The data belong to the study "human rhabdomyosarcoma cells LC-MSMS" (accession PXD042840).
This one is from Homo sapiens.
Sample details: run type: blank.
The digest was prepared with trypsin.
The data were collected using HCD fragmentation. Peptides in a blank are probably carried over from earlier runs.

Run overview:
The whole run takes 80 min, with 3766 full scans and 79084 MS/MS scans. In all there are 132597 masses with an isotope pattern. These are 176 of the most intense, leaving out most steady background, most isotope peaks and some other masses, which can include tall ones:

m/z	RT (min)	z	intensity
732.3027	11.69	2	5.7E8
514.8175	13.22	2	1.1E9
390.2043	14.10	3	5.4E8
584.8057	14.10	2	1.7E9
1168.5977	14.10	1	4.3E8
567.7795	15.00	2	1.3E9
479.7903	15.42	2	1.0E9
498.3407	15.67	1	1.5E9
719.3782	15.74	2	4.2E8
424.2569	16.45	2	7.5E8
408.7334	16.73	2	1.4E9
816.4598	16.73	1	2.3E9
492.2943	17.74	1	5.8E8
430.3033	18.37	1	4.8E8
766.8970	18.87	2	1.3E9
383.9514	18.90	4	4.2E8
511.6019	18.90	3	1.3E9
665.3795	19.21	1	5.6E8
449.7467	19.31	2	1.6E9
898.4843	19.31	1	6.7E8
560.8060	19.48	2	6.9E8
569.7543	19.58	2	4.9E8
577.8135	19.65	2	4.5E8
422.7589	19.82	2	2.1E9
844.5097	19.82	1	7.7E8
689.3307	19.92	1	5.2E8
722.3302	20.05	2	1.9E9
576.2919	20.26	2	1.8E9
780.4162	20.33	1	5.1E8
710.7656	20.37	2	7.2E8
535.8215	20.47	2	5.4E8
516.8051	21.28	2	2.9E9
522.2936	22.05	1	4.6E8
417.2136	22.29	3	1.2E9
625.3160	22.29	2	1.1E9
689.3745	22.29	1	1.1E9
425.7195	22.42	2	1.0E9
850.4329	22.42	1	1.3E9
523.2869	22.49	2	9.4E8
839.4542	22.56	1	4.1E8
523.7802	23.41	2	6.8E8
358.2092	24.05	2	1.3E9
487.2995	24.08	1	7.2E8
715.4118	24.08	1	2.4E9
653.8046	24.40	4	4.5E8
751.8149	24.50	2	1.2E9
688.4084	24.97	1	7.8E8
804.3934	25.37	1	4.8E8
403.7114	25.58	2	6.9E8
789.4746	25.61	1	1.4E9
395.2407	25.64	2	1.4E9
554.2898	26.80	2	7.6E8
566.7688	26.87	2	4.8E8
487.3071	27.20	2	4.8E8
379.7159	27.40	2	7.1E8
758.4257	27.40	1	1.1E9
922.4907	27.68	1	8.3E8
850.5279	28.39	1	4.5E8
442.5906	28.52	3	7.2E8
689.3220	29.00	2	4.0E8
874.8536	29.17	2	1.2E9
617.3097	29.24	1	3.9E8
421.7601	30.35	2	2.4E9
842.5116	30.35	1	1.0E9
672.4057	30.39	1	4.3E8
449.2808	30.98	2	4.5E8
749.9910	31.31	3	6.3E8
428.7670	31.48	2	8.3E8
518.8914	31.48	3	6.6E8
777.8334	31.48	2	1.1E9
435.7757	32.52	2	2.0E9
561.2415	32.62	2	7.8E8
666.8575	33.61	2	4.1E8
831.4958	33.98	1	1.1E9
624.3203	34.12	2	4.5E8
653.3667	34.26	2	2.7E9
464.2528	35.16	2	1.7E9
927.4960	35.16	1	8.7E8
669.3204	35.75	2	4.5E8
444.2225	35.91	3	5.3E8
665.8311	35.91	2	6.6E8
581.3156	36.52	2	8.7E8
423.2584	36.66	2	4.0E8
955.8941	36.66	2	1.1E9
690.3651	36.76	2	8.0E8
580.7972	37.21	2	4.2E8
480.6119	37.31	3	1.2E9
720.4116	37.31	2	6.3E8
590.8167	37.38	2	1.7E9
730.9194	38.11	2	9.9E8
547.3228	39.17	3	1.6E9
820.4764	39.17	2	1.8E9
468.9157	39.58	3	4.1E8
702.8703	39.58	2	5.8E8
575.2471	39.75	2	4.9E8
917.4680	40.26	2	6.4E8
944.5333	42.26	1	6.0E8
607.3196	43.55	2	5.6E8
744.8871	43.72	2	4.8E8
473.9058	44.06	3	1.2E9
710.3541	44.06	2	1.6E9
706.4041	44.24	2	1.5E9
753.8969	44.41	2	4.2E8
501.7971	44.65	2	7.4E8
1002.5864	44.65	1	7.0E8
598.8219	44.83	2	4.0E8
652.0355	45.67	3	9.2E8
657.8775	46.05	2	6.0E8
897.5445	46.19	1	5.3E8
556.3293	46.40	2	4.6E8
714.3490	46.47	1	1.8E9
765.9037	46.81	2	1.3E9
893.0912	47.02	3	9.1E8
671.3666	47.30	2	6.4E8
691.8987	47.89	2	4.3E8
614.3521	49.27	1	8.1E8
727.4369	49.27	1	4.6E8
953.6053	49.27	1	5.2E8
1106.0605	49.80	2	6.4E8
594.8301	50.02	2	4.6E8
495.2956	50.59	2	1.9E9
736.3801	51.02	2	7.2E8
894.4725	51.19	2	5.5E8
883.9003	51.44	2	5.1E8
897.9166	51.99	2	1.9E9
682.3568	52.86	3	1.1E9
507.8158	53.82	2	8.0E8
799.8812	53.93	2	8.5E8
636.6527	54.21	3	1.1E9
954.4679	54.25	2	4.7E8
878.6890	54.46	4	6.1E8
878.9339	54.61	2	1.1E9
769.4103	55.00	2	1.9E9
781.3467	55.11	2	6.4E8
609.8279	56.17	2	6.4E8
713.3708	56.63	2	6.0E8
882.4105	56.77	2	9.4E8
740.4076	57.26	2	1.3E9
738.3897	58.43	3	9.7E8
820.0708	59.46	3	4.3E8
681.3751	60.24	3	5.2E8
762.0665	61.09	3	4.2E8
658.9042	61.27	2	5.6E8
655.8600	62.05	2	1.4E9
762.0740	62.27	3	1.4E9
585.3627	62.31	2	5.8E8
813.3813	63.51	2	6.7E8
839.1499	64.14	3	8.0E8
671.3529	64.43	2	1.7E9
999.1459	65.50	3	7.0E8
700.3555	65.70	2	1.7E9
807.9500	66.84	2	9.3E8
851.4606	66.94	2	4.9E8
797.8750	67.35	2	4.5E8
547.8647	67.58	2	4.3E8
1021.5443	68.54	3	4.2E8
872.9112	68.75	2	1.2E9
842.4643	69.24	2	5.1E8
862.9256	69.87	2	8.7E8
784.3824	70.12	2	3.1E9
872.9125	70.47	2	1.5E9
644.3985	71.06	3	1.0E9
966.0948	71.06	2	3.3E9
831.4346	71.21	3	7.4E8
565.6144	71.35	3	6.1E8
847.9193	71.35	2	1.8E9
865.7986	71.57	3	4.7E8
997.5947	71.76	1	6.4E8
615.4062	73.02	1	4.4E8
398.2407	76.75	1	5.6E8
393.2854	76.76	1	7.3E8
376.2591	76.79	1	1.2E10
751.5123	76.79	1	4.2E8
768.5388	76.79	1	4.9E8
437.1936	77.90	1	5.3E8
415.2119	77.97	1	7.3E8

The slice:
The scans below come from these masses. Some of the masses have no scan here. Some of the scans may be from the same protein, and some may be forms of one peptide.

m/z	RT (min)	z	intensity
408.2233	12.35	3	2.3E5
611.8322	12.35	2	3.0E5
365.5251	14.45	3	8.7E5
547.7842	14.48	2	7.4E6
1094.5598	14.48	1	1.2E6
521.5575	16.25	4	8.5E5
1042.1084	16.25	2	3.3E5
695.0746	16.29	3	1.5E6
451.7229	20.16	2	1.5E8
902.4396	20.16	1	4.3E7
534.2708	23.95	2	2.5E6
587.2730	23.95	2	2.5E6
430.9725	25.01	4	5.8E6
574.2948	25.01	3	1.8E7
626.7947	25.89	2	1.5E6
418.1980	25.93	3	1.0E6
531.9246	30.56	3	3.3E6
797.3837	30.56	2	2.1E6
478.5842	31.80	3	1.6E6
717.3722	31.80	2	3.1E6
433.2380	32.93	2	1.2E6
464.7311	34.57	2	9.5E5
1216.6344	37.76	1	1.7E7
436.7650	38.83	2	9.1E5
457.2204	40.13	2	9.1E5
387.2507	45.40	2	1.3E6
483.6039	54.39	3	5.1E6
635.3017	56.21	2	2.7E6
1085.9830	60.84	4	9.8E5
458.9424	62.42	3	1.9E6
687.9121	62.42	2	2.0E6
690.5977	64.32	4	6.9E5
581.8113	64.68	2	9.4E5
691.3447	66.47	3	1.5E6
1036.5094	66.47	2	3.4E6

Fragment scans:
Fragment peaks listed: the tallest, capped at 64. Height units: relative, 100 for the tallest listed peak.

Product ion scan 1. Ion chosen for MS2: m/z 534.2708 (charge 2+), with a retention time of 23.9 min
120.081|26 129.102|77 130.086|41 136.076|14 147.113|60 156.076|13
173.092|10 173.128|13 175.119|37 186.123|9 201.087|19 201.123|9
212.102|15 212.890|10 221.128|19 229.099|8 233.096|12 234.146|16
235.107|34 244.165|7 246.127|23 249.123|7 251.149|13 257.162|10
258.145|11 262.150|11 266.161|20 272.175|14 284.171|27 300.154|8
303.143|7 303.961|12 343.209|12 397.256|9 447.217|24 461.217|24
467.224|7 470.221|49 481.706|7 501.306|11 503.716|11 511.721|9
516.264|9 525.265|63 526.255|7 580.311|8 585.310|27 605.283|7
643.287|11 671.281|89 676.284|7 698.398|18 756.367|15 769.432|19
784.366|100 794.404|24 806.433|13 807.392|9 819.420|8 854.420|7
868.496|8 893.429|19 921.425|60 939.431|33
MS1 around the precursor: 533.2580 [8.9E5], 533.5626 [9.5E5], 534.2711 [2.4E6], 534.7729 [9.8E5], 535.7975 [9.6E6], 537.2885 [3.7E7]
Hits:
  C(pyrocam)LREEIHK	speculative
Protein: Transmembrane emp24 domain-containing protein 10 (TMED10, P49755), if the peptide is right
What each peak is: 129.10 = y1-18 | 130.09 = y1-17 | 147.11 = y1 | 229.10 = a2 | 266.16 = y2-18 | 284.17 = y2 | 397.26 = y3 | 461.22 = b7^2 | 525.27 = p-18^2 | 643.29 = a5 | 671.28 = b5 | 756.37 = a6 | 784.37 = b6 | 893.43 = a7 | 921.43 = b7

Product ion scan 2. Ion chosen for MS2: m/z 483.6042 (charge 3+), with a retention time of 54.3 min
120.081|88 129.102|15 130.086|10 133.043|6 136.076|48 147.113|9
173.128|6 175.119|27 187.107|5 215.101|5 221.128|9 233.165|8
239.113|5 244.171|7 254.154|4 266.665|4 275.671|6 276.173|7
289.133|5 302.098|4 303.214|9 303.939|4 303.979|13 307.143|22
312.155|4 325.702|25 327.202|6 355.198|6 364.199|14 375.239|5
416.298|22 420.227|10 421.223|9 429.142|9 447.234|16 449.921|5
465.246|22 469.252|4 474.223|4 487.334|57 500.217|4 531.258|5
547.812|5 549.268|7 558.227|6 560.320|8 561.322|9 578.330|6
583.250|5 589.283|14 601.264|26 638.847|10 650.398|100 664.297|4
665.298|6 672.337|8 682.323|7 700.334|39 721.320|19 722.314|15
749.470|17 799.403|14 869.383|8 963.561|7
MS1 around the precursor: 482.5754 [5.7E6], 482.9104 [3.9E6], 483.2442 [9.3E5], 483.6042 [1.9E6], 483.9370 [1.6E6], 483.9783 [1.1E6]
Hits:
  TVT(-h2o)AMDVVYALKR	tentative
  T(-h2o)VTAMDVVYALKR	tentative
Protein: Histone H4 (H4C1, P62805)
What each peak is (best match): 136.08 = immonium Y | 173.13 = a2 | 175.12 = y1 | 187.11 = int(DV-28) | 215.10 = int(DV) | 244.17 = y4^2 | 303.21 = y2 | 325.70 = y5^2 | 327.20 = a4 | 355.20 = b4 | 375.24 = y6^2 | 416.30 = y3 | 449.92 = y12^3 | 487.33 = y4 | 583.25 = b6-18 | 601.26 = b6 | 650.40 = y5 | 672.34 = a7 | 682.32 = b7-18 | 700.33 = b7 | 749.47 = y6 | 799.40 = b8 | 963.56 = y8

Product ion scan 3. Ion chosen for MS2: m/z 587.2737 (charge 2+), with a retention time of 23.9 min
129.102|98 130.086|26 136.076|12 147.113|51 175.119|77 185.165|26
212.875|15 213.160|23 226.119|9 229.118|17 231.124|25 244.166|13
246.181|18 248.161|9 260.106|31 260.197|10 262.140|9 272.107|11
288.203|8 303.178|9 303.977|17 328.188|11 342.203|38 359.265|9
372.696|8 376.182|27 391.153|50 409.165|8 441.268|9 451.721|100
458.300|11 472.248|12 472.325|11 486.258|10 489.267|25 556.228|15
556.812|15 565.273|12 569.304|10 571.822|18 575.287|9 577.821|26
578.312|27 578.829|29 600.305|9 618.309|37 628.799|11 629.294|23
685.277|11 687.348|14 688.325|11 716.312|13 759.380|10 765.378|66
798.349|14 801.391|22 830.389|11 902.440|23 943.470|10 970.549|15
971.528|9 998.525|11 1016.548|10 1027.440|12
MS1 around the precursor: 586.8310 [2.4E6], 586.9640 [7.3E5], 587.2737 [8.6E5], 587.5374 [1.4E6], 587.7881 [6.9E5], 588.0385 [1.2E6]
Hits:
  C(pyrocam)KHFELGGDK	fair
Protein: Ribosomal protein eL42-like (RPL36AL, Q969Q0) (or a close relative), if the peptide is right
What each peak is: 129.10 = y1-18 | 130.09 = y1-17 | 147.11 = y1 | 262.14 = y2 | 272.11 = b2 | 376.18 = y4 | 391.15 = b3-18 | 409.17 = b3 | 451.72 = y8^2 | 489.27 = y5 | 556.23 = b4 | 600.31 = y6-18 | 618.31 = y6 | 685.28 = b5 | 765.38 = y7 | 902.44 = y8 | 1027.44 = b9

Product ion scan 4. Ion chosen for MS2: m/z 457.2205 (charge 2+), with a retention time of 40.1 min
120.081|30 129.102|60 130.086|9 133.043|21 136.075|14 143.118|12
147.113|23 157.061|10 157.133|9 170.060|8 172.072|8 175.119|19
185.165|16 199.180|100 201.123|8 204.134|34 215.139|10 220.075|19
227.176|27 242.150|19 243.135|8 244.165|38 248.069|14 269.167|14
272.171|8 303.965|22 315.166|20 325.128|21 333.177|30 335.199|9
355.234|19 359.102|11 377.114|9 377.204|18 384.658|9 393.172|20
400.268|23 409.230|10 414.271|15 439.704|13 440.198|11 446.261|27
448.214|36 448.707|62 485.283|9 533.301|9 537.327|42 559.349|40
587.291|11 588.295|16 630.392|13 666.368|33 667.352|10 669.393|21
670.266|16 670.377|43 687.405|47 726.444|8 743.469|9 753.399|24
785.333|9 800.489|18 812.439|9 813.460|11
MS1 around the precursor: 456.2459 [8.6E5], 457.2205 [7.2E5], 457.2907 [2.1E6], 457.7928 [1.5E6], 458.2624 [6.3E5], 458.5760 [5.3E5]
Hits:
  C(cam)SEHRPK	firm
Protein: High mobility group protein B2 (HMGB2, P26583)
What each peak is: 129.10 = y1-18 | 130.09 = y1-17 | 133.04 = a1 | 147.11 = y1 | 220.08 = a2 | 244.17 = y2 | 248.07 = b2 | 269.17 = y4^2 | 359.10 = b3-18 | 377.11 = b3 | 377.20 = y6^2 | 400.27 = y3 | 448.21 = p-18^2 | 448.71 = p-17^2 | 537.33 = y4 | 666.37 = y5 | 670.27 = b5 | 753.40 = y6

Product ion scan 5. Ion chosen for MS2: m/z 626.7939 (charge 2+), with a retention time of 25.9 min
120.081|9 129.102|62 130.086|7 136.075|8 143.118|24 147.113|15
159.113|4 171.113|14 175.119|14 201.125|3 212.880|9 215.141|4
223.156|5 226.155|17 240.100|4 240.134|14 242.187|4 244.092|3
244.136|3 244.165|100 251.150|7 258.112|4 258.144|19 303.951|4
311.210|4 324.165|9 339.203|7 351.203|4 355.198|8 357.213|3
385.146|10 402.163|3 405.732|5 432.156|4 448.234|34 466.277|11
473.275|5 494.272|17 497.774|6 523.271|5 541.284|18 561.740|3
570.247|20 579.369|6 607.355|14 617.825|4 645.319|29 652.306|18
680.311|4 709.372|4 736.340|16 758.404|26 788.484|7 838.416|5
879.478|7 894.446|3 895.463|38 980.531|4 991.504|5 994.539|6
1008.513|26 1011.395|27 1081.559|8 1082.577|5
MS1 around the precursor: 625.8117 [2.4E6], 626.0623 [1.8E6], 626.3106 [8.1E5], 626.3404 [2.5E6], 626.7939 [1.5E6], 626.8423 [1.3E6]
Hits:
  IKDC(cam)PWYDR	good
Protein: Cleavage and polyadenylation specificity factor subunit 4 (CPSF4, O95639)
What each peak is: 136.08 = immonium Y | 175.12 = y1 | 242.19 = b2 | 339.20 = b3-18 | 357.21 = b3 | 561.74 = y8-17^2 | 570.25 = y8^2 | 736.34 = y5 | 1011.40 = y7
Apparently also in the isolation window: GISVHISNAEPK, charge 2, m/z 626.34; its peaks: 147.11 = y1 | 171.11 = b2 | 244.17 = y2 | 258.14 = b3 | 494.27 = b5 | 607.36 = b6 | 645.32 = y6 | 758.40 = y7 | 895.46 = y8 | 1008.51 = b10 | 1081.56 = y10

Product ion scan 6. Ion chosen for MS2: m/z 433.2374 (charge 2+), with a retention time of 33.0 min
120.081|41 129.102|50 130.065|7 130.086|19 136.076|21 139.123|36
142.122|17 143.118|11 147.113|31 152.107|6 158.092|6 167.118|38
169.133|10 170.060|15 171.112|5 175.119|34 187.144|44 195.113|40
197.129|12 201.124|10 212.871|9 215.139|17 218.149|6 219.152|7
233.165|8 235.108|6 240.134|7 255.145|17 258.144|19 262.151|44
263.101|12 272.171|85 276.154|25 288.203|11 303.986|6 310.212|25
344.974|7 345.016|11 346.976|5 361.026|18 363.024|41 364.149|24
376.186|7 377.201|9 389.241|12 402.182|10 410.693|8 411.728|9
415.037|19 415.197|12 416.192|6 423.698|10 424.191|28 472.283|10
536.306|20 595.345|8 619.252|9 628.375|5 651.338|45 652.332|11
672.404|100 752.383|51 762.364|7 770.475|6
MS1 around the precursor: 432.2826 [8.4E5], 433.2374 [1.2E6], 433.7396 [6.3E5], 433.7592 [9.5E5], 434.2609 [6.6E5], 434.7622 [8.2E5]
Hits:
  LTDFLEK	tentative
  LTDFIEK	tentative
Protein: Origin recognition complex subunit 2 (ORC2, Q13416) (or a close relative)
What each peak is (best match): 120.08 = immonium F | 129.10 = y1-18 | 130.09 = y1-17 | 147.11 = y1 | 187.14 = a2 | 197.13 = b2-18 | 215.14 = b2 | 258.14 = y2-18 | 276.15 = y2 | 364.15 = int(TDF) | 376.19 = int(DFL) | 389.24 = y3 | 536.31 = y4 | 651.34 = y5 | 752.38 = y6

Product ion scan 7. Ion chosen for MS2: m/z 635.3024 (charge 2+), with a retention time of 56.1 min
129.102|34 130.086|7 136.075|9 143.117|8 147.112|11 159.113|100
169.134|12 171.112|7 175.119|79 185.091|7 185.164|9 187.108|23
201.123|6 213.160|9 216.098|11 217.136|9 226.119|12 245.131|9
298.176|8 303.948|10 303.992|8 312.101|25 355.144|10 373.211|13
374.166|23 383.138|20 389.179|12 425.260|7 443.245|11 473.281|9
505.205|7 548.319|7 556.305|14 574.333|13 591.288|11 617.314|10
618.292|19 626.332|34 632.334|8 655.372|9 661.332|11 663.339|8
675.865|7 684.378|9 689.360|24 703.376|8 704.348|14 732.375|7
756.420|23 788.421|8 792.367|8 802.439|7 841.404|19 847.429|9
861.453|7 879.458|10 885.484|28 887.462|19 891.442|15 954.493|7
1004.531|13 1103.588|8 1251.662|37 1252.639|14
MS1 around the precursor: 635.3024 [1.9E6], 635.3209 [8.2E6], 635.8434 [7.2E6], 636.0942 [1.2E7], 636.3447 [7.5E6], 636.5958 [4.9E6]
Hits:
  C(pyrocam)PAAMTVMHLR	fair
Protein: Polycomb complex protein BMI-1 (BMI1, P35226), if the peptide is right
What each peak is: 175.12 = y1 | 312.10 = b3 | 355.14 = a4 | 383.14 = b4 | 425.26 = y3 | 556.31 = y4 | 655.37 = y5 | 756.42 = y6 | 887.46 = y7

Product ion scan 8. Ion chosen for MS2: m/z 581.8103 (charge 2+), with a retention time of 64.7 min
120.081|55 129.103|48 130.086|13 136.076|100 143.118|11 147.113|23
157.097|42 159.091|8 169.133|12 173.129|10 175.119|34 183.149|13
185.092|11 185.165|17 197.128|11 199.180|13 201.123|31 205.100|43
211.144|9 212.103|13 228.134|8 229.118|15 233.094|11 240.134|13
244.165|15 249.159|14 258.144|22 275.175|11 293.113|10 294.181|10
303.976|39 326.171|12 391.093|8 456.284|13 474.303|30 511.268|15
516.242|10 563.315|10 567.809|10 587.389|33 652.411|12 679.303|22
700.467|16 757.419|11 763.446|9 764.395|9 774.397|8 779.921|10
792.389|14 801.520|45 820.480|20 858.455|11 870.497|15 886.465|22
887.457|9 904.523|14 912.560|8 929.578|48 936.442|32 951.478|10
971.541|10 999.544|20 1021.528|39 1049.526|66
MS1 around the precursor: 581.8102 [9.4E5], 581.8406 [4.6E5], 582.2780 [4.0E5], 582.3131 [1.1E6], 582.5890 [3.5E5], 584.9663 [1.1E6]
Hits:
  ISGLIYEET(-h2o)R	speculative
  ISGLIYE(-h2o)ETR	speculative
  ISGLIYEE(-h2o)TR	speculative
Protein: Histone H4 (H4C1, P62805)
What each peak is (best match): 136.08 = immonium Y | 173.13 = a2 | 175.12 = y1 | 201.12 = b2 | 240.13 = b3-18 | 258.14 = b3 | 516.24 = y4 | 679.30 = y5 | 792.39 = y6 | 887.46 = b8-18 | 1049.53 = y9

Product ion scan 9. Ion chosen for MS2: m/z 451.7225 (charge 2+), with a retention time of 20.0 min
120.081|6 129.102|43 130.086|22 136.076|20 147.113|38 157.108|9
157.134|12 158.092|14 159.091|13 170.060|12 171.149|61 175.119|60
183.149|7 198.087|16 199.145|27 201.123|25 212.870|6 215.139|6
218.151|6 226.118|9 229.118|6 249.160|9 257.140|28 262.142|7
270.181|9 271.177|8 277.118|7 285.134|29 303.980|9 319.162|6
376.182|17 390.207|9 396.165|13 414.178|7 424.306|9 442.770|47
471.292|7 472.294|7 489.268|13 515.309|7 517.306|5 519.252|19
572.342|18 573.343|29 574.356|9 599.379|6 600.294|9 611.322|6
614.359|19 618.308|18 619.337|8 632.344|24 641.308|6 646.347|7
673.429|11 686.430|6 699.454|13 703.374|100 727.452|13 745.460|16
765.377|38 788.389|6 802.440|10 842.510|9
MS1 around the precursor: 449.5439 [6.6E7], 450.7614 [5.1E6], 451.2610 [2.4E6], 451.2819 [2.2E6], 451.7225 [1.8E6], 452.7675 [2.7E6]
Hits:
  HFELGGDK	firm
Protein: Ribosomal protein eL42-like (RPL36AL, Q969Q0) (or a close relative)
What each peak is: 120.08 = immonium F | 129.10 = y1-18 | 130.09 = y1-17 | 147.11 = y1 | 257.14 = a2 | 262.14 = y2 | 285.13 = b2 | 319.16 = y3 | 376.18 = y4 | 396.17 = b3-18 | 414.18 = b3 | 489.27 = y5 | 600.29 = y6-18 | 618.31 = y6 | 641.31 = b6 | 765.38 = y7

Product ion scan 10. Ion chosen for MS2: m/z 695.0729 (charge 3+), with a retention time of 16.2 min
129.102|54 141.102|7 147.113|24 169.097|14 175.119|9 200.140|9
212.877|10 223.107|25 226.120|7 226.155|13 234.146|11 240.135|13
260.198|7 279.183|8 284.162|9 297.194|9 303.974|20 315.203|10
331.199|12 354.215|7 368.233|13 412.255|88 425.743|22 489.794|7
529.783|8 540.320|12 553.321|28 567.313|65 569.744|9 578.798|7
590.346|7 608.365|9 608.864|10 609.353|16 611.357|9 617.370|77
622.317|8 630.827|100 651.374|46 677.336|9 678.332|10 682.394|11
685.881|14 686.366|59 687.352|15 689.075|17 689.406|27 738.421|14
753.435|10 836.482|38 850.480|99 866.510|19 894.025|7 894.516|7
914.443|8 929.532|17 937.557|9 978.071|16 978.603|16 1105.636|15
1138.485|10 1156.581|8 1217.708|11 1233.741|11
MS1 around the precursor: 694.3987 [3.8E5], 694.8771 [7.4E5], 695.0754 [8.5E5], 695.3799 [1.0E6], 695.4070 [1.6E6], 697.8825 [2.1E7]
Hits:
  KPAGPSISKPAAKPAAAGAPPAK	firm
Protein: Myosin light chain 6B (MYL6B, P14649)
What each peak is: 129.10 = y1-18 | 147.11 = y1 | 169.10 = b4-17^2 | 200.14 = y2-18 | 226.12 = int(PAG) | 226.16 = b2 | 240.14 = int(PAA) | 279.18 = b3-18 | 297.19 = b3 | 315.20 = y3 | 354.22 = b4 | 368.23 = int(KPAA) | 412.26 = y4 | 425.74 = y10^2 | 489.79 = y11^2 | 540.32 = y6 | 553.32 = b12^2 | 608.37 = b13-18^2 | 608.86 = b13-17^2 | 609.35 = y14^2 | 611.36 = y7 | 617.37 = b13^2 | 651.37 = b7 | 682.39 = y8 | 689.08 = p-18^3 | 689.41 = p-17^3 | 738.42 = b8 | 753.44 = y9 | 836.48 = b19^2 | 850.48 = y10 | 866.51 = b9 | 894.03 = y20^2 | 929.53 = y21^2 | 978.07 = y22^2 | 1105.64 = b12 | 1217.71 = y14 | 1233.74 = b13

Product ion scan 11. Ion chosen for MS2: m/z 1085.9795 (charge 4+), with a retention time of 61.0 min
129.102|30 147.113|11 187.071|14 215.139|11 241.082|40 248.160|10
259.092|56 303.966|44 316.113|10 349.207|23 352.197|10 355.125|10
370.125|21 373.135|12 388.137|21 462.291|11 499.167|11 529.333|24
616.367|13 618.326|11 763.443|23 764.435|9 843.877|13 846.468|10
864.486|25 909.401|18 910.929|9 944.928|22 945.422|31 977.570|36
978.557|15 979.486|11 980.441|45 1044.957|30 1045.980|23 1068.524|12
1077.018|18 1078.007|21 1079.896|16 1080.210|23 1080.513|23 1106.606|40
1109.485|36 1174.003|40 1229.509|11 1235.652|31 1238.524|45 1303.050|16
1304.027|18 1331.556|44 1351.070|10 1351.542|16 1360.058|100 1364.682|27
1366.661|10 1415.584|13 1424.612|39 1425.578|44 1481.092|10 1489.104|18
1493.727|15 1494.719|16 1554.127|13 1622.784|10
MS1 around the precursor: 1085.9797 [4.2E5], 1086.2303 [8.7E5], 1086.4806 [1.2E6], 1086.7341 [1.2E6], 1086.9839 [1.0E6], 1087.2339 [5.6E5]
Hits:
  KISSLSFTLEEEEEGGEEEEEAAMYEEEMEREEITTK	firm
Protein: Protein FAM50A (FAM50A, Q14320)
What each peak is: 129.10 = y1-18 | 147.11 = y1 | 187.07 = int(EG) | 215.14 = int(TL) | 241.08 = int(EE-18) | 248.16 = y2 | 259.09 = int(EE) | 316.11 = int(EEG) | 349.21 = y3 | 370.13 = int(EEE-18) | 373.14 = int(EEGG) | 388.14 = int(EEE) | 462.29 = y4 | 529.33 = b5 | 616.37 = b6 | 618.33 = b11^2 | 763.44 = b7 | 843.88 = y13^2 | 846.47 = b8-18 | 864.49 = b8 | 909.40 = y14^2 | 944.93 = y15^2 | 945.42 = y15^2 iso1 | 977.57 = b9 | 980.44 = y16^2 | 1044.96 = y17^2 | 1106.61 = b10 | 1109.49 = y18^2 | 1174.00 = y19^2 | 1229.51 = y20-18^2 | 1235.65 = b11 | 1238.52 = y20^2 | 1303.05 = y21^2 | 1331.56 = y22^2 | 1351.07 = y23-18^2 | 1351.54 = y23-17^2 | 1360.06 = y23^2 | 1364.68 = b12 | 1415.58 = y24-18^2 | 1424.61 = y24^2 | 1489.10 = y25^2 | 1493.73 = b13 | 1494.72 = b13 iso1 | 1622.78 = b14

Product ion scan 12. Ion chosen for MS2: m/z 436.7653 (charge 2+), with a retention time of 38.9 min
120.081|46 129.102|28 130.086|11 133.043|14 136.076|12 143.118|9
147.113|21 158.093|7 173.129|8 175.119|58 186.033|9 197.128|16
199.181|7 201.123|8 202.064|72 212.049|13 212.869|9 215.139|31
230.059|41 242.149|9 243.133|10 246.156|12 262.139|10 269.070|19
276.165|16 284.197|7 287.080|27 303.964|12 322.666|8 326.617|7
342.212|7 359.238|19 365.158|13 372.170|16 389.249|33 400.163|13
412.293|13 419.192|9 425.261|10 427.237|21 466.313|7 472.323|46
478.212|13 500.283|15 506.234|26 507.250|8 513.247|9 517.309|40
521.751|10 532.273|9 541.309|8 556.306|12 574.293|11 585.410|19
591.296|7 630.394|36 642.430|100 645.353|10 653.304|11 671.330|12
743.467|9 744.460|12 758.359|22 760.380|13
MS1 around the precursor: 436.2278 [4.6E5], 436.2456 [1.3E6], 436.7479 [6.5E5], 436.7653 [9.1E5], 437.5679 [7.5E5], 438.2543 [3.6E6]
Hits:
  EILQITR	firm
Protein: FGFR1 oncogene partner 2 (FGFR1OP2, Q9NVK5)
What each peak is: 158.09 = y1-17 | 175.12 = y1 | 215.14 = a2 | 243.13 = b2 | 276.17 = y2 | 389.25 = y3 | 500.28 = y4-17 | 517.31 = y4 | 630.39 = y5 | 743.47 = y6

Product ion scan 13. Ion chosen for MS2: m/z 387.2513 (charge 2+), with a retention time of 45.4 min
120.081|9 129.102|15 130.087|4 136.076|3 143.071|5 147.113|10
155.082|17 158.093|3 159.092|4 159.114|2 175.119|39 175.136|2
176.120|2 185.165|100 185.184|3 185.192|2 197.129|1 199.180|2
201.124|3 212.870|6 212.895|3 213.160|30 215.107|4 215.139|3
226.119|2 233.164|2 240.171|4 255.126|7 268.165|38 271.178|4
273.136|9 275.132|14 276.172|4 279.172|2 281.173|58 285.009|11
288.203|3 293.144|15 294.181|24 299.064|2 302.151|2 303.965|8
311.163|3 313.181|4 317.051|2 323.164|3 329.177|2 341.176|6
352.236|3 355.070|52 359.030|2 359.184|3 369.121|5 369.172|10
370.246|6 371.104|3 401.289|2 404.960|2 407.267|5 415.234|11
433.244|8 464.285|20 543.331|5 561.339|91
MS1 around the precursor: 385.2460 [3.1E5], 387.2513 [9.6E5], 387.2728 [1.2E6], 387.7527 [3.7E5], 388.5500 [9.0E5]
Hits:
  LVPGLFK	good
Protein: Polycomb complex protein BMI-1 (BMI1, P35226) (or a close relative)
What each peak is: 120.08 = immonium F | 129.10 = y1-18 | 130.09 = y1-17 | 147.11 = y1 | 155.08 = int(PG) | 185.17 = a2 | 197.13 = int(VP) | 213.16 = b2 | 268.17 = int(PGL) | 276.17 = y2-18 | 281.17 = y5^2 | 294.18 = y2 | 407.27 = y3 | 415.23 = int(PGLF) | 464.29 = y4 | 561.34 = y5

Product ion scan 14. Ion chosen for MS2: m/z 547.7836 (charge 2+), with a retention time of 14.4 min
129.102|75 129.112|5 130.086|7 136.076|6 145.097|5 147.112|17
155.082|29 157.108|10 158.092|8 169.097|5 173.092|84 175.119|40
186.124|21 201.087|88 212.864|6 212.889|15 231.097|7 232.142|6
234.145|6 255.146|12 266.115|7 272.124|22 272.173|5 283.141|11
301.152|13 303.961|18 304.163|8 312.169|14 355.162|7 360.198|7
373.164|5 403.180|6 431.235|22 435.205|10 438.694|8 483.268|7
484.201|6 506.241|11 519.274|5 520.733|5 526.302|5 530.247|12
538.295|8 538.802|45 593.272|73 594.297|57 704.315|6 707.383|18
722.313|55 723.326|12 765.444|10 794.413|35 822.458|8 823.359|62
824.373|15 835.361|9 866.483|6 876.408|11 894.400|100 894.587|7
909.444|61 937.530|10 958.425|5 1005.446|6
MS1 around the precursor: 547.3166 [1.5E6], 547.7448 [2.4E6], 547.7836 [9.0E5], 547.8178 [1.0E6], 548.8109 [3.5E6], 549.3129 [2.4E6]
Hits:
  GKDSLYAQGR	firm
Protein: Ribosomal protein eL42-like (RPL36AL, Q969Q0)
What each peak is: 129.11 = immonium R | 136.08 = immonium Y | 157.11 = y1-18 | 158.09 = y1-17 | 169.10 = b2-17 | 175.12 = y1 | 186.12 = b2 | 232.14 = y2 | 283.14 = b3-18 | 301.15 = b3 | 360.20 = y3 | 431.24 = y4 | 519.27 = y9^2 | 594.30 = y5 | 707.38 = y6 | 794.41 = y7 | 909.44 = y8

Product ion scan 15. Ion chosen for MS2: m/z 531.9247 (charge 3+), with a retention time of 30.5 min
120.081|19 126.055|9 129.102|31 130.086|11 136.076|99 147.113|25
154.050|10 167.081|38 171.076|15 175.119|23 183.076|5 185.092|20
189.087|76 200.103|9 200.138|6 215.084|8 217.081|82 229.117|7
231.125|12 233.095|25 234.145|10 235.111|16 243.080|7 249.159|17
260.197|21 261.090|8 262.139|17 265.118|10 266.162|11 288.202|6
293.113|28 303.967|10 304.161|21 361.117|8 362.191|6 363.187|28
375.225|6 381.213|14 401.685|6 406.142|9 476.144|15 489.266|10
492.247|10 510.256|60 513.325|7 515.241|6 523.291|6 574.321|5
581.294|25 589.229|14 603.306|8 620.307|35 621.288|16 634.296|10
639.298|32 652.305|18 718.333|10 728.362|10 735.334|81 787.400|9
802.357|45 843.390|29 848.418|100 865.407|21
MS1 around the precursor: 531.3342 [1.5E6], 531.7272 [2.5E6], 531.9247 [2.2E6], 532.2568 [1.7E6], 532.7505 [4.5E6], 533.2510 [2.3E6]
Hits:
  KHPDSSVN(deam)FAEFSK	firm
Protein: High mobility group protein B2 (HMGB2, P26583)
What each peak is: 120.08 = immonium F | 129.10 = y1-18 | 130.09 = y1-17 | 147.11 = y1 | 234.15 = y2 | 266.16 = b2 | 381.21 = y3 | 492.25 = y4-18 | 510.26 = y4 | 581.29 = y5 | 634.30 = b6-18 | 652.31 = b6 | 728.36 = y6 | 843.39 = y7

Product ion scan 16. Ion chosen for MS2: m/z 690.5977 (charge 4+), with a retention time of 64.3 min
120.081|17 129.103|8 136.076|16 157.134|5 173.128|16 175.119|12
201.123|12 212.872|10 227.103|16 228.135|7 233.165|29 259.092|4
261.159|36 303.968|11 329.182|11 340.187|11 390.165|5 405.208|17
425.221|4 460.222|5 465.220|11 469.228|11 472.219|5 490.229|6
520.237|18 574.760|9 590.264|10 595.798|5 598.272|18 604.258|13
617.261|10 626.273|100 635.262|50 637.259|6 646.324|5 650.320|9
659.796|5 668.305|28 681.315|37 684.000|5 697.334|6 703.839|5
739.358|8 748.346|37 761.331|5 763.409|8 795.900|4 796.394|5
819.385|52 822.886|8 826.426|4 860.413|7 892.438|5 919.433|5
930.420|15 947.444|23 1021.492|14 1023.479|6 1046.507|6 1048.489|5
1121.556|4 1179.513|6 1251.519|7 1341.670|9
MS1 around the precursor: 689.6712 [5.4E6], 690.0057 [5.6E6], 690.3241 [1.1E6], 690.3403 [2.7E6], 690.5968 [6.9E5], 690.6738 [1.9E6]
Hits:
  EDAQVAAEILEIADTPSGDKTSLETR	good
Protein: Annexin A6 (ANXA6, P08133)
What each peak is: 175.12 = y1 | 405.21 = y3 | 595.80 = y11^2 | 646.32 = y12^2 | 703.84 = y13^2 | 739.36 = y14^2 | 795.90 = y15^2 | 860.41 = y16^2 | 1121.56 = b22^2

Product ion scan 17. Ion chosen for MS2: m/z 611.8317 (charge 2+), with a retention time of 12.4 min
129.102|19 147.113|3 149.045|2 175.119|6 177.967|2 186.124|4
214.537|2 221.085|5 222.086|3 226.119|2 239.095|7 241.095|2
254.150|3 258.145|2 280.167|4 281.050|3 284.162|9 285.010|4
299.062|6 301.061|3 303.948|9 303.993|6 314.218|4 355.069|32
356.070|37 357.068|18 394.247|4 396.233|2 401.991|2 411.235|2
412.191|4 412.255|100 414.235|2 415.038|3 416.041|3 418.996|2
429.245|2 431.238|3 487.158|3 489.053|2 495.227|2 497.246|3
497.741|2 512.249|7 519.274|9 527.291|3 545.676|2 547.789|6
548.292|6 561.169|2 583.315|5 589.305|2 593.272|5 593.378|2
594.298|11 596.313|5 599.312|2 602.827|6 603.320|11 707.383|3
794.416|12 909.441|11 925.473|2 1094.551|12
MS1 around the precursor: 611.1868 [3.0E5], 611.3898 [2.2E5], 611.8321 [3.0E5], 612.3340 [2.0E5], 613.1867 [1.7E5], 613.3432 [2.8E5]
Against scan 14, this peptide measures about 128.10 Da heavier. Shared peaks include scan 14's y1, y4, y5, y6, y7, y8 and y9^2. Moved by the same mass: that scan's b2 to 314.22 (b3 here), b3 to 429.25 (b4 here).
Hits:
  KGKDSLYAQGR	firm
Protein: Ribosomal protein eL42-like (RPL36AL, Q969Q0)
What each peak is: 175.12 = y1 | 186.12 = b2 | 314.22 = b3 | 411.24 = b4-18 | 429.25 = b4 | 431.24 = y4 | 519.27 = y9^2 | 547.79 = y10^2 | 548.29 = y10^2 iso1 | 594.30 = y5 | 602.83 = p-18^2 | 603.32 = p-17^2 | 707.38 = y6 | 794.42 = y7 | 909.44 = y8 | 1094.55 = y10

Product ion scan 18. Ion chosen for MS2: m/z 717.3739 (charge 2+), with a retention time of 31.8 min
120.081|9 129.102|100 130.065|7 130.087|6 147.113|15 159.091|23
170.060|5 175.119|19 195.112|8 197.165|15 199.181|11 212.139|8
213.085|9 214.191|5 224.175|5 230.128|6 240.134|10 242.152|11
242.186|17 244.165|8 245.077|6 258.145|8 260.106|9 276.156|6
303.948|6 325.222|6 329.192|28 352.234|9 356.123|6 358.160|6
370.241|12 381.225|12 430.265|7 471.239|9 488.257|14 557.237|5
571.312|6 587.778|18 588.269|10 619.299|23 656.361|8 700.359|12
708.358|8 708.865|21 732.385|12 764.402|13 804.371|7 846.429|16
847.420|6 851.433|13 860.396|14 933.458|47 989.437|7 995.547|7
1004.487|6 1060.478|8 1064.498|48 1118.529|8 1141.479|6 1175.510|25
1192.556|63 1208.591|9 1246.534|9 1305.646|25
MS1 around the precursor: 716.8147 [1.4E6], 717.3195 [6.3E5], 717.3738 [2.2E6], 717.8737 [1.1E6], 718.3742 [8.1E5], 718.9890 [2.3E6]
Hits:
  KIQMSNLMNQAR	firm
Protein: V-type proton ATPase subunit E 1 (ATP6V1E1, P36543)
What each peak is: 175.12 = y1 | 214.19 = a2 | 224.18 = b2-18 | 242.15 = int(IQ) | 242.19 = b2 | 260.11 = int(QM) | 352.23 = b3-18 | 370.24 = b3 | 488.26 = y4 | 587.78 = y10-18^2 | 588.27 = y10-17^2 | 619.30 = y5 | 708.36 = p-18^2 | 708.87 = p-17^2 | 732.39 = y6 | 846.43 = y7 | 933.46 = y8 | 1064.50 = y9 | 1192.56 = y10 | 1305.65 = y11
Apparently also in the isolation window: WADAEC(cam)EEIPGR, charge 2, m/z 716.81; its peaks: 329.19 = y3 | 700.36 = y6 | 860.40 = y7 | 989.44 = y8 | 1060.48 = y9 | 1246.53 = y11

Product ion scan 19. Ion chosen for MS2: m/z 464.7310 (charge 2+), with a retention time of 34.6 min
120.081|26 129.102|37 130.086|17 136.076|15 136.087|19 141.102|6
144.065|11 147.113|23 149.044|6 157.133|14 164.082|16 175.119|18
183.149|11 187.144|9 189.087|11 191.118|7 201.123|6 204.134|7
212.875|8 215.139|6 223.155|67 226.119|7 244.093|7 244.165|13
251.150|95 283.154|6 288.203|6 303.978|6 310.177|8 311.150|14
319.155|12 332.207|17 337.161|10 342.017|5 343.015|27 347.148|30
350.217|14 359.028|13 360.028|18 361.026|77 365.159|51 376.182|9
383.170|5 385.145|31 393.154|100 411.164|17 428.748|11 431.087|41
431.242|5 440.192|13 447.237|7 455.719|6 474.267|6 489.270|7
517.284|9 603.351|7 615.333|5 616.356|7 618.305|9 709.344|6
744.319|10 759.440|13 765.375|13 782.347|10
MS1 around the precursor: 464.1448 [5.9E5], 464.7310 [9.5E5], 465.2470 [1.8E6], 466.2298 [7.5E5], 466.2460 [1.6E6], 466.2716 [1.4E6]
Compared with scan 9, the neutral mass is about 26.02 Da heavier. The peaks in common include scan 9's y1, y4, y5, y6 and y7. Shifted by that mass: that scan's b2 to 311.15, b3 to 440.19.
Hits:
  (+26)-HFELGGDK	fair
Protein: Ribosomal protein eL42-like (RPL36AL, Q969Q0) (or a close relative), if the peptide is right
What each peak is: 120.08 = immonium F | 129.10 = y1-18 | 130.09 = y1-17 | 136.09 = a1 | 147.11 = y1 | 164.08 = b1 | 283.15 = a2 | 311.15 = b2 | 376.18 = y4 | 440.19 = b3 | 455.72 = p-18^2 | 489.27 = y5 | 618.31 = y6 | 765.38 = y7 | 782.35 = b7

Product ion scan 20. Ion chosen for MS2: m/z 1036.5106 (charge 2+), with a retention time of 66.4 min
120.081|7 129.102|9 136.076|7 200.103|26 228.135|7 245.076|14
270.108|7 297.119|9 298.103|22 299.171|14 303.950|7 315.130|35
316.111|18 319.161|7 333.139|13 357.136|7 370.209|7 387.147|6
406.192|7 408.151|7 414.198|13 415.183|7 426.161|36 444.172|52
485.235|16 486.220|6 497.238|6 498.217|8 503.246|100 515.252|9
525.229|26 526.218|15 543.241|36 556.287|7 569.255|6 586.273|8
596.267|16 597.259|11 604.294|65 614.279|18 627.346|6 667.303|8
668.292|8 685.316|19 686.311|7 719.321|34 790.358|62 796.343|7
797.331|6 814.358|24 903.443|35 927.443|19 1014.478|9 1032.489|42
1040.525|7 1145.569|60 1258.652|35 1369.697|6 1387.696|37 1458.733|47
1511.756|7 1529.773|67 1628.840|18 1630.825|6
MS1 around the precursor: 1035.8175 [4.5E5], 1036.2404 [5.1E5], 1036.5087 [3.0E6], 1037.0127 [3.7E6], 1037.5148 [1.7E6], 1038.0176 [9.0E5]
Hits:
  EDAQVAAEILEIADTPSGDK	firm
Protein: Annexin A6 (ANXA6, P08133)
What each peak is: 129.10 = y1-18 | 200.10 = int(AQ) | 228.14 = int(QV) | 245.08 = b2 | 298.10 = b3-18 | 299.17 = int(AQV) | 315.13 = int(DAQ) | 316.11 = b3 | 319.16 = y3 | 370.21 = int(AQVA) | 406.19 = y4 | 414.20 = int(DAQV) | 426.16 = b4-18 | 444.17 = b4 | 485.24 = y5-18 | 486.22 = y5-17 | 503.25 = y5 | 525.23 = b5-18 | 526.22 = b5-17 | 543.24 = b5 | 596.27 = b6-18 | 604.29 = y6 | 614.28 = b6 | 667.30 = b7-18 | 668.29 = b7-17 | 685.32 = b7 | 719.32 = y7 | 790.36 = y8 | 796.34 = b8-18 | 797.33 = b8-17 | 814.36 = b8 | 903.44 = y9 | 927.44 = b9 | 1014.48 = y10-18 | 1032.49 = y10 | 1040.53 = b10 | 1145.57 = y11 | 1258.65 = y12 | 1369.70 = y13-18 | 1387.70 = y13 | 1458.73 = y14 | 1511.76 = y15-18 | 1529.77 = y15 | 1628.84 = y16

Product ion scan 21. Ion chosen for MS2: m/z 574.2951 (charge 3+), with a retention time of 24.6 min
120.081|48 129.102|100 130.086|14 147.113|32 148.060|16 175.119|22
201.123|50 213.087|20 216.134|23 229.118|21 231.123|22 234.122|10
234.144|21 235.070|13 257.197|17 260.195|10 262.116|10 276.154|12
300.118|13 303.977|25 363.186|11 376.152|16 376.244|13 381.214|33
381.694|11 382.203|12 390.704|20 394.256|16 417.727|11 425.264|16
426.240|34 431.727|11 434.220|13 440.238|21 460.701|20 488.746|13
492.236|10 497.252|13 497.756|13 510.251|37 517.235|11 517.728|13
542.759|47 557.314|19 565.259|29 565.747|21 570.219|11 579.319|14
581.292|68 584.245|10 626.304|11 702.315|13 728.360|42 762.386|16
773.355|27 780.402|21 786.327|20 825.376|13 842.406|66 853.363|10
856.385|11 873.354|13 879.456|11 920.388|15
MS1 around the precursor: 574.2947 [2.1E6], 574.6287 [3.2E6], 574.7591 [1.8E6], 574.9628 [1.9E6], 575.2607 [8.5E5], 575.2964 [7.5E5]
Relative to scan 15, the neutral mass is about 127.11 Da heavier. The peaks in common include that scan's y1, y2, y3, y4, y5 and y6.
Hits:
  KKHPDSSVNFAEFSK	firm
Protein: High mobility group protein B2 (HMGB2, P26583)
What each peak is: 120.08 = immonium F | 129.10 = b2^2 | 130.09 = y1-17 | 147.11 = y1 | 213.09 = int(PD) | 216.13 = y2-18 | 234.14 = y2 | 257.20 = b2 | 300.12 = int(PDS) | 376.24 = b3-18 | 381.21 = y3 | 381.69 = b7-18^2 | 390.70 = b7^2 | 394.26 = b3 | 431.73 = b8-17^2 | 440.24 = b8^2 | 488.75 = b9-17^2 | 510.25 = y4 | 581.29 = y5 | 728.36 = y6 | 762.39 = b7-18 | 780.40 = b7 | 825.38 = y7-17 | 842.41 = y7

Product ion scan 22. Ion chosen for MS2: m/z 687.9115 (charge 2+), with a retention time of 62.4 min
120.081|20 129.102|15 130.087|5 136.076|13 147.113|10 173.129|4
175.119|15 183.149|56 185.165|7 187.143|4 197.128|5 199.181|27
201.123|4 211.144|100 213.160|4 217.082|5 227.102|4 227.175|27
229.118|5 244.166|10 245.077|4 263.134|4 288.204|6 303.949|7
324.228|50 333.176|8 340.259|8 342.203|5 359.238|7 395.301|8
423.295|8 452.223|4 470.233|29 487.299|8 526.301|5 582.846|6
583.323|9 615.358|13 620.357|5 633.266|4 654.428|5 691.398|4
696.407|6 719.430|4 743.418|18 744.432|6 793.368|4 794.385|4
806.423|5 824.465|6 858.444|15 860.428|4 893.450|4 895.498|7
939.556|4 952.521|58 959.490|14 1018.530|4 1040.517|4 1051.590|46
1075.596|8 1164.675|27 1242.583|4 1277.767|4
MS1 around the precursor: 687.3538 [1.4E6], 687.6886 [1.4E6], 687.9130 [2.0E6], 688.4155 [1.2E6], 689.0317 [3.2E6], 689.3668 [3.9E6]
Hits:
  PLIVGAQLIHADK	firm
Protein: Heterochromatin protein 1-binding protein 3 (HP1BP3, Q5SSJ5)
What each peak is: 129.10 = y1-18 | 130.09 = y1-17 | 147.11 = y1 | 183.15 = a2 | 185.17 = int(IV-28) | 199.18 = int(LI-28) | 211.14 = b2 | 213.16 = int(IV) | 227.18 = int(LI) | 324.23 = b3 | 333.18 = y3 | 395.30 = a4 | 423.30 = b4 | 452.22 = y4-18 | 470.23 = y4 | 526.30 = y10^2 | 582.85 = y11^2 | 583.32 = y5 | 696.41 = y6 | 824.47 = y7 | 895.50 = y8 | 952.52 = y9 | 1051.59 = y10 | 1164.68 = y11 | 1277.77 = y12

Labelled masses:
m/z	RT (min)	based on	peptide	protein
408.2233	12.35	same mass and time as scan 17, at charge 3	KGKDSLYAQGR	RPL36AL
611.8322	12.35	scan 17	KGKDSLYAQGR	RPL36AL
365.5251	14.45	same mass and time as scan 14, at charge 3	GKDSLYAQGR	RPL36AL
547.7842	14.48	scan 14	GKDSLYAQGR	RPL36AL
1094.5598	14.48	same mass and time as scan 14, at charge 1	GKDSLYAQGR	RPL36AL
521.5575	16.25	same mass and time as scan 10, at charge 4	KPAGPSISKPAAKPAAAGAPPAK	MYL6B
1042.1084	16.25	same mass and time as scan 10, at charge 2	KPAGPSISKPAAKPAAAGAPPAK	MYL6B
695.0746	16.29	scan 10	KPAGPSISKPAAKPAAAGAPPAK	MYL6B
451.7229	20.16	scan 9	HFELGGDK	RPL36AL (or a close relative)
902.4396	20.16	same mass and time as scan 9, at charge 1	HFELGGDK	RPL36AL (or a close relative)
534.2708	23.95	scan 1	C(pyrocam)LREEIHK (only a guess)	TMED10, if the peptide is right
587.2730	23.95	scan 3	C(pyrocam)KHFELGGDK (uncertain)	RPL36AL (or a close relative), if the peptide is right
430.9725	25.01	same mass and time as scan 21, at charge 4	KKHPDSSVNFAEFSK	HMGB2
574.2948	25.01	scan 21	KKHPDSSVNFAEFSK	HMGB2
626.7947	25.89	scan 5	IKDC(cam)PWYDR	CPSF4
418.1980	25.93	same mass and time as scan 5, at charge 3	IKDC(cam)PWYDR	CPSF4
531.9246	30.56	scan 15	KHPDSSVN(deam)FAEFSK	HMGB2
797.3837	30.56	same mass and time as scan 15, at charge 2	KHPDSSVN(deam)FAEFSK	HMGB2
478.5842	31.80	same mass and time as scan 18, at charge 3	KIQMSNLMNQAR	ATP6V1E1
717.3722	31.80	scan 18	KIQMSNLMNQAR	ATP6V1E1
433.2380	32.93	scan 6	LTDFLEK (I or L uncertain)	ORC2 (or a close relative)
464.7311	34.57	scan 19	(+26)-HFELGGDK (uncertain)	RPL36AL (or a close relative), if the peptide is right
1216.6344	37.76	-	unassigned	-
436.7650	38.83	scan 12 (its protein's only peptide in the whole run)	EILQITR	FGFR1OP2 (rests on one peptide)
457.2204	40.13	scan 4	C(cam)SEHRPK	HMGB2
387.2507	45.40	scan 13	LVPGLFK	BMI1 (or a close relative)
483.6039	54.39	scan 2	TVT(-h2o)AMDVVYALKR (site uncertain)	H4C1
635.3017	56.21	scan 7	C(pyrocam)PAAMTVMHLR (uncertain)	BMI1, if the peptide is right
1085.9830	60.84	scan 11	KISSLSFTLEEEEEGGEEEEEAAMYEEEMEREEITTK	FAM50A
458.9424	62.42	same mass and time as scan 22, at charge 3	PLIVGAQLIHADK	HP1BP3
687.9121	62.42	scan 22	PLIVGAQLIHADK	HP1BP3
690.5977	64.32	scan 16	EDAQVAAEILEIADTPSGDKTSLETR	ANXA6
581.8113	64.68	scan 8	ISGLIYEET(-h2o)R (site uncertain)	H4C1
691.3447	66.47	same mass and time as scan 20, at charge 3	EDAQVAAEILEIADTPSGDK	ANXA6
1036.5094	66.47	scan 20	EDAQVAAEILEIADTPSGDK	ANXA6

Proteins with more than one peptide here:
- Scans 2 and 8: 2 peptides of Histone H4 (H4C1, P62805). These scans cover residues 47-56 and 81-93 of its 103 residues.
- Scans 4, 15 and 21: 3 peptides of High mobility group protein B2 (HMGB2, P26583). These scans cover residues 29-43 and 106-112 of its 209 residues.
- Scans 9, 14 and 17: 3 peptides of Ribosomal protein eL42-like (RPL36AL, Q969Q0). These scans cover residues 28-38 and 90-97 of its 106 residues. 1 of the peptides could also come from a close relative. Scans 3 and 19 may belong here too.
- Scans 16 and 20: 2 peptides of Annexin A6 (ANXA6, P08133). These scans cover residues 521-546 of its 673 residues.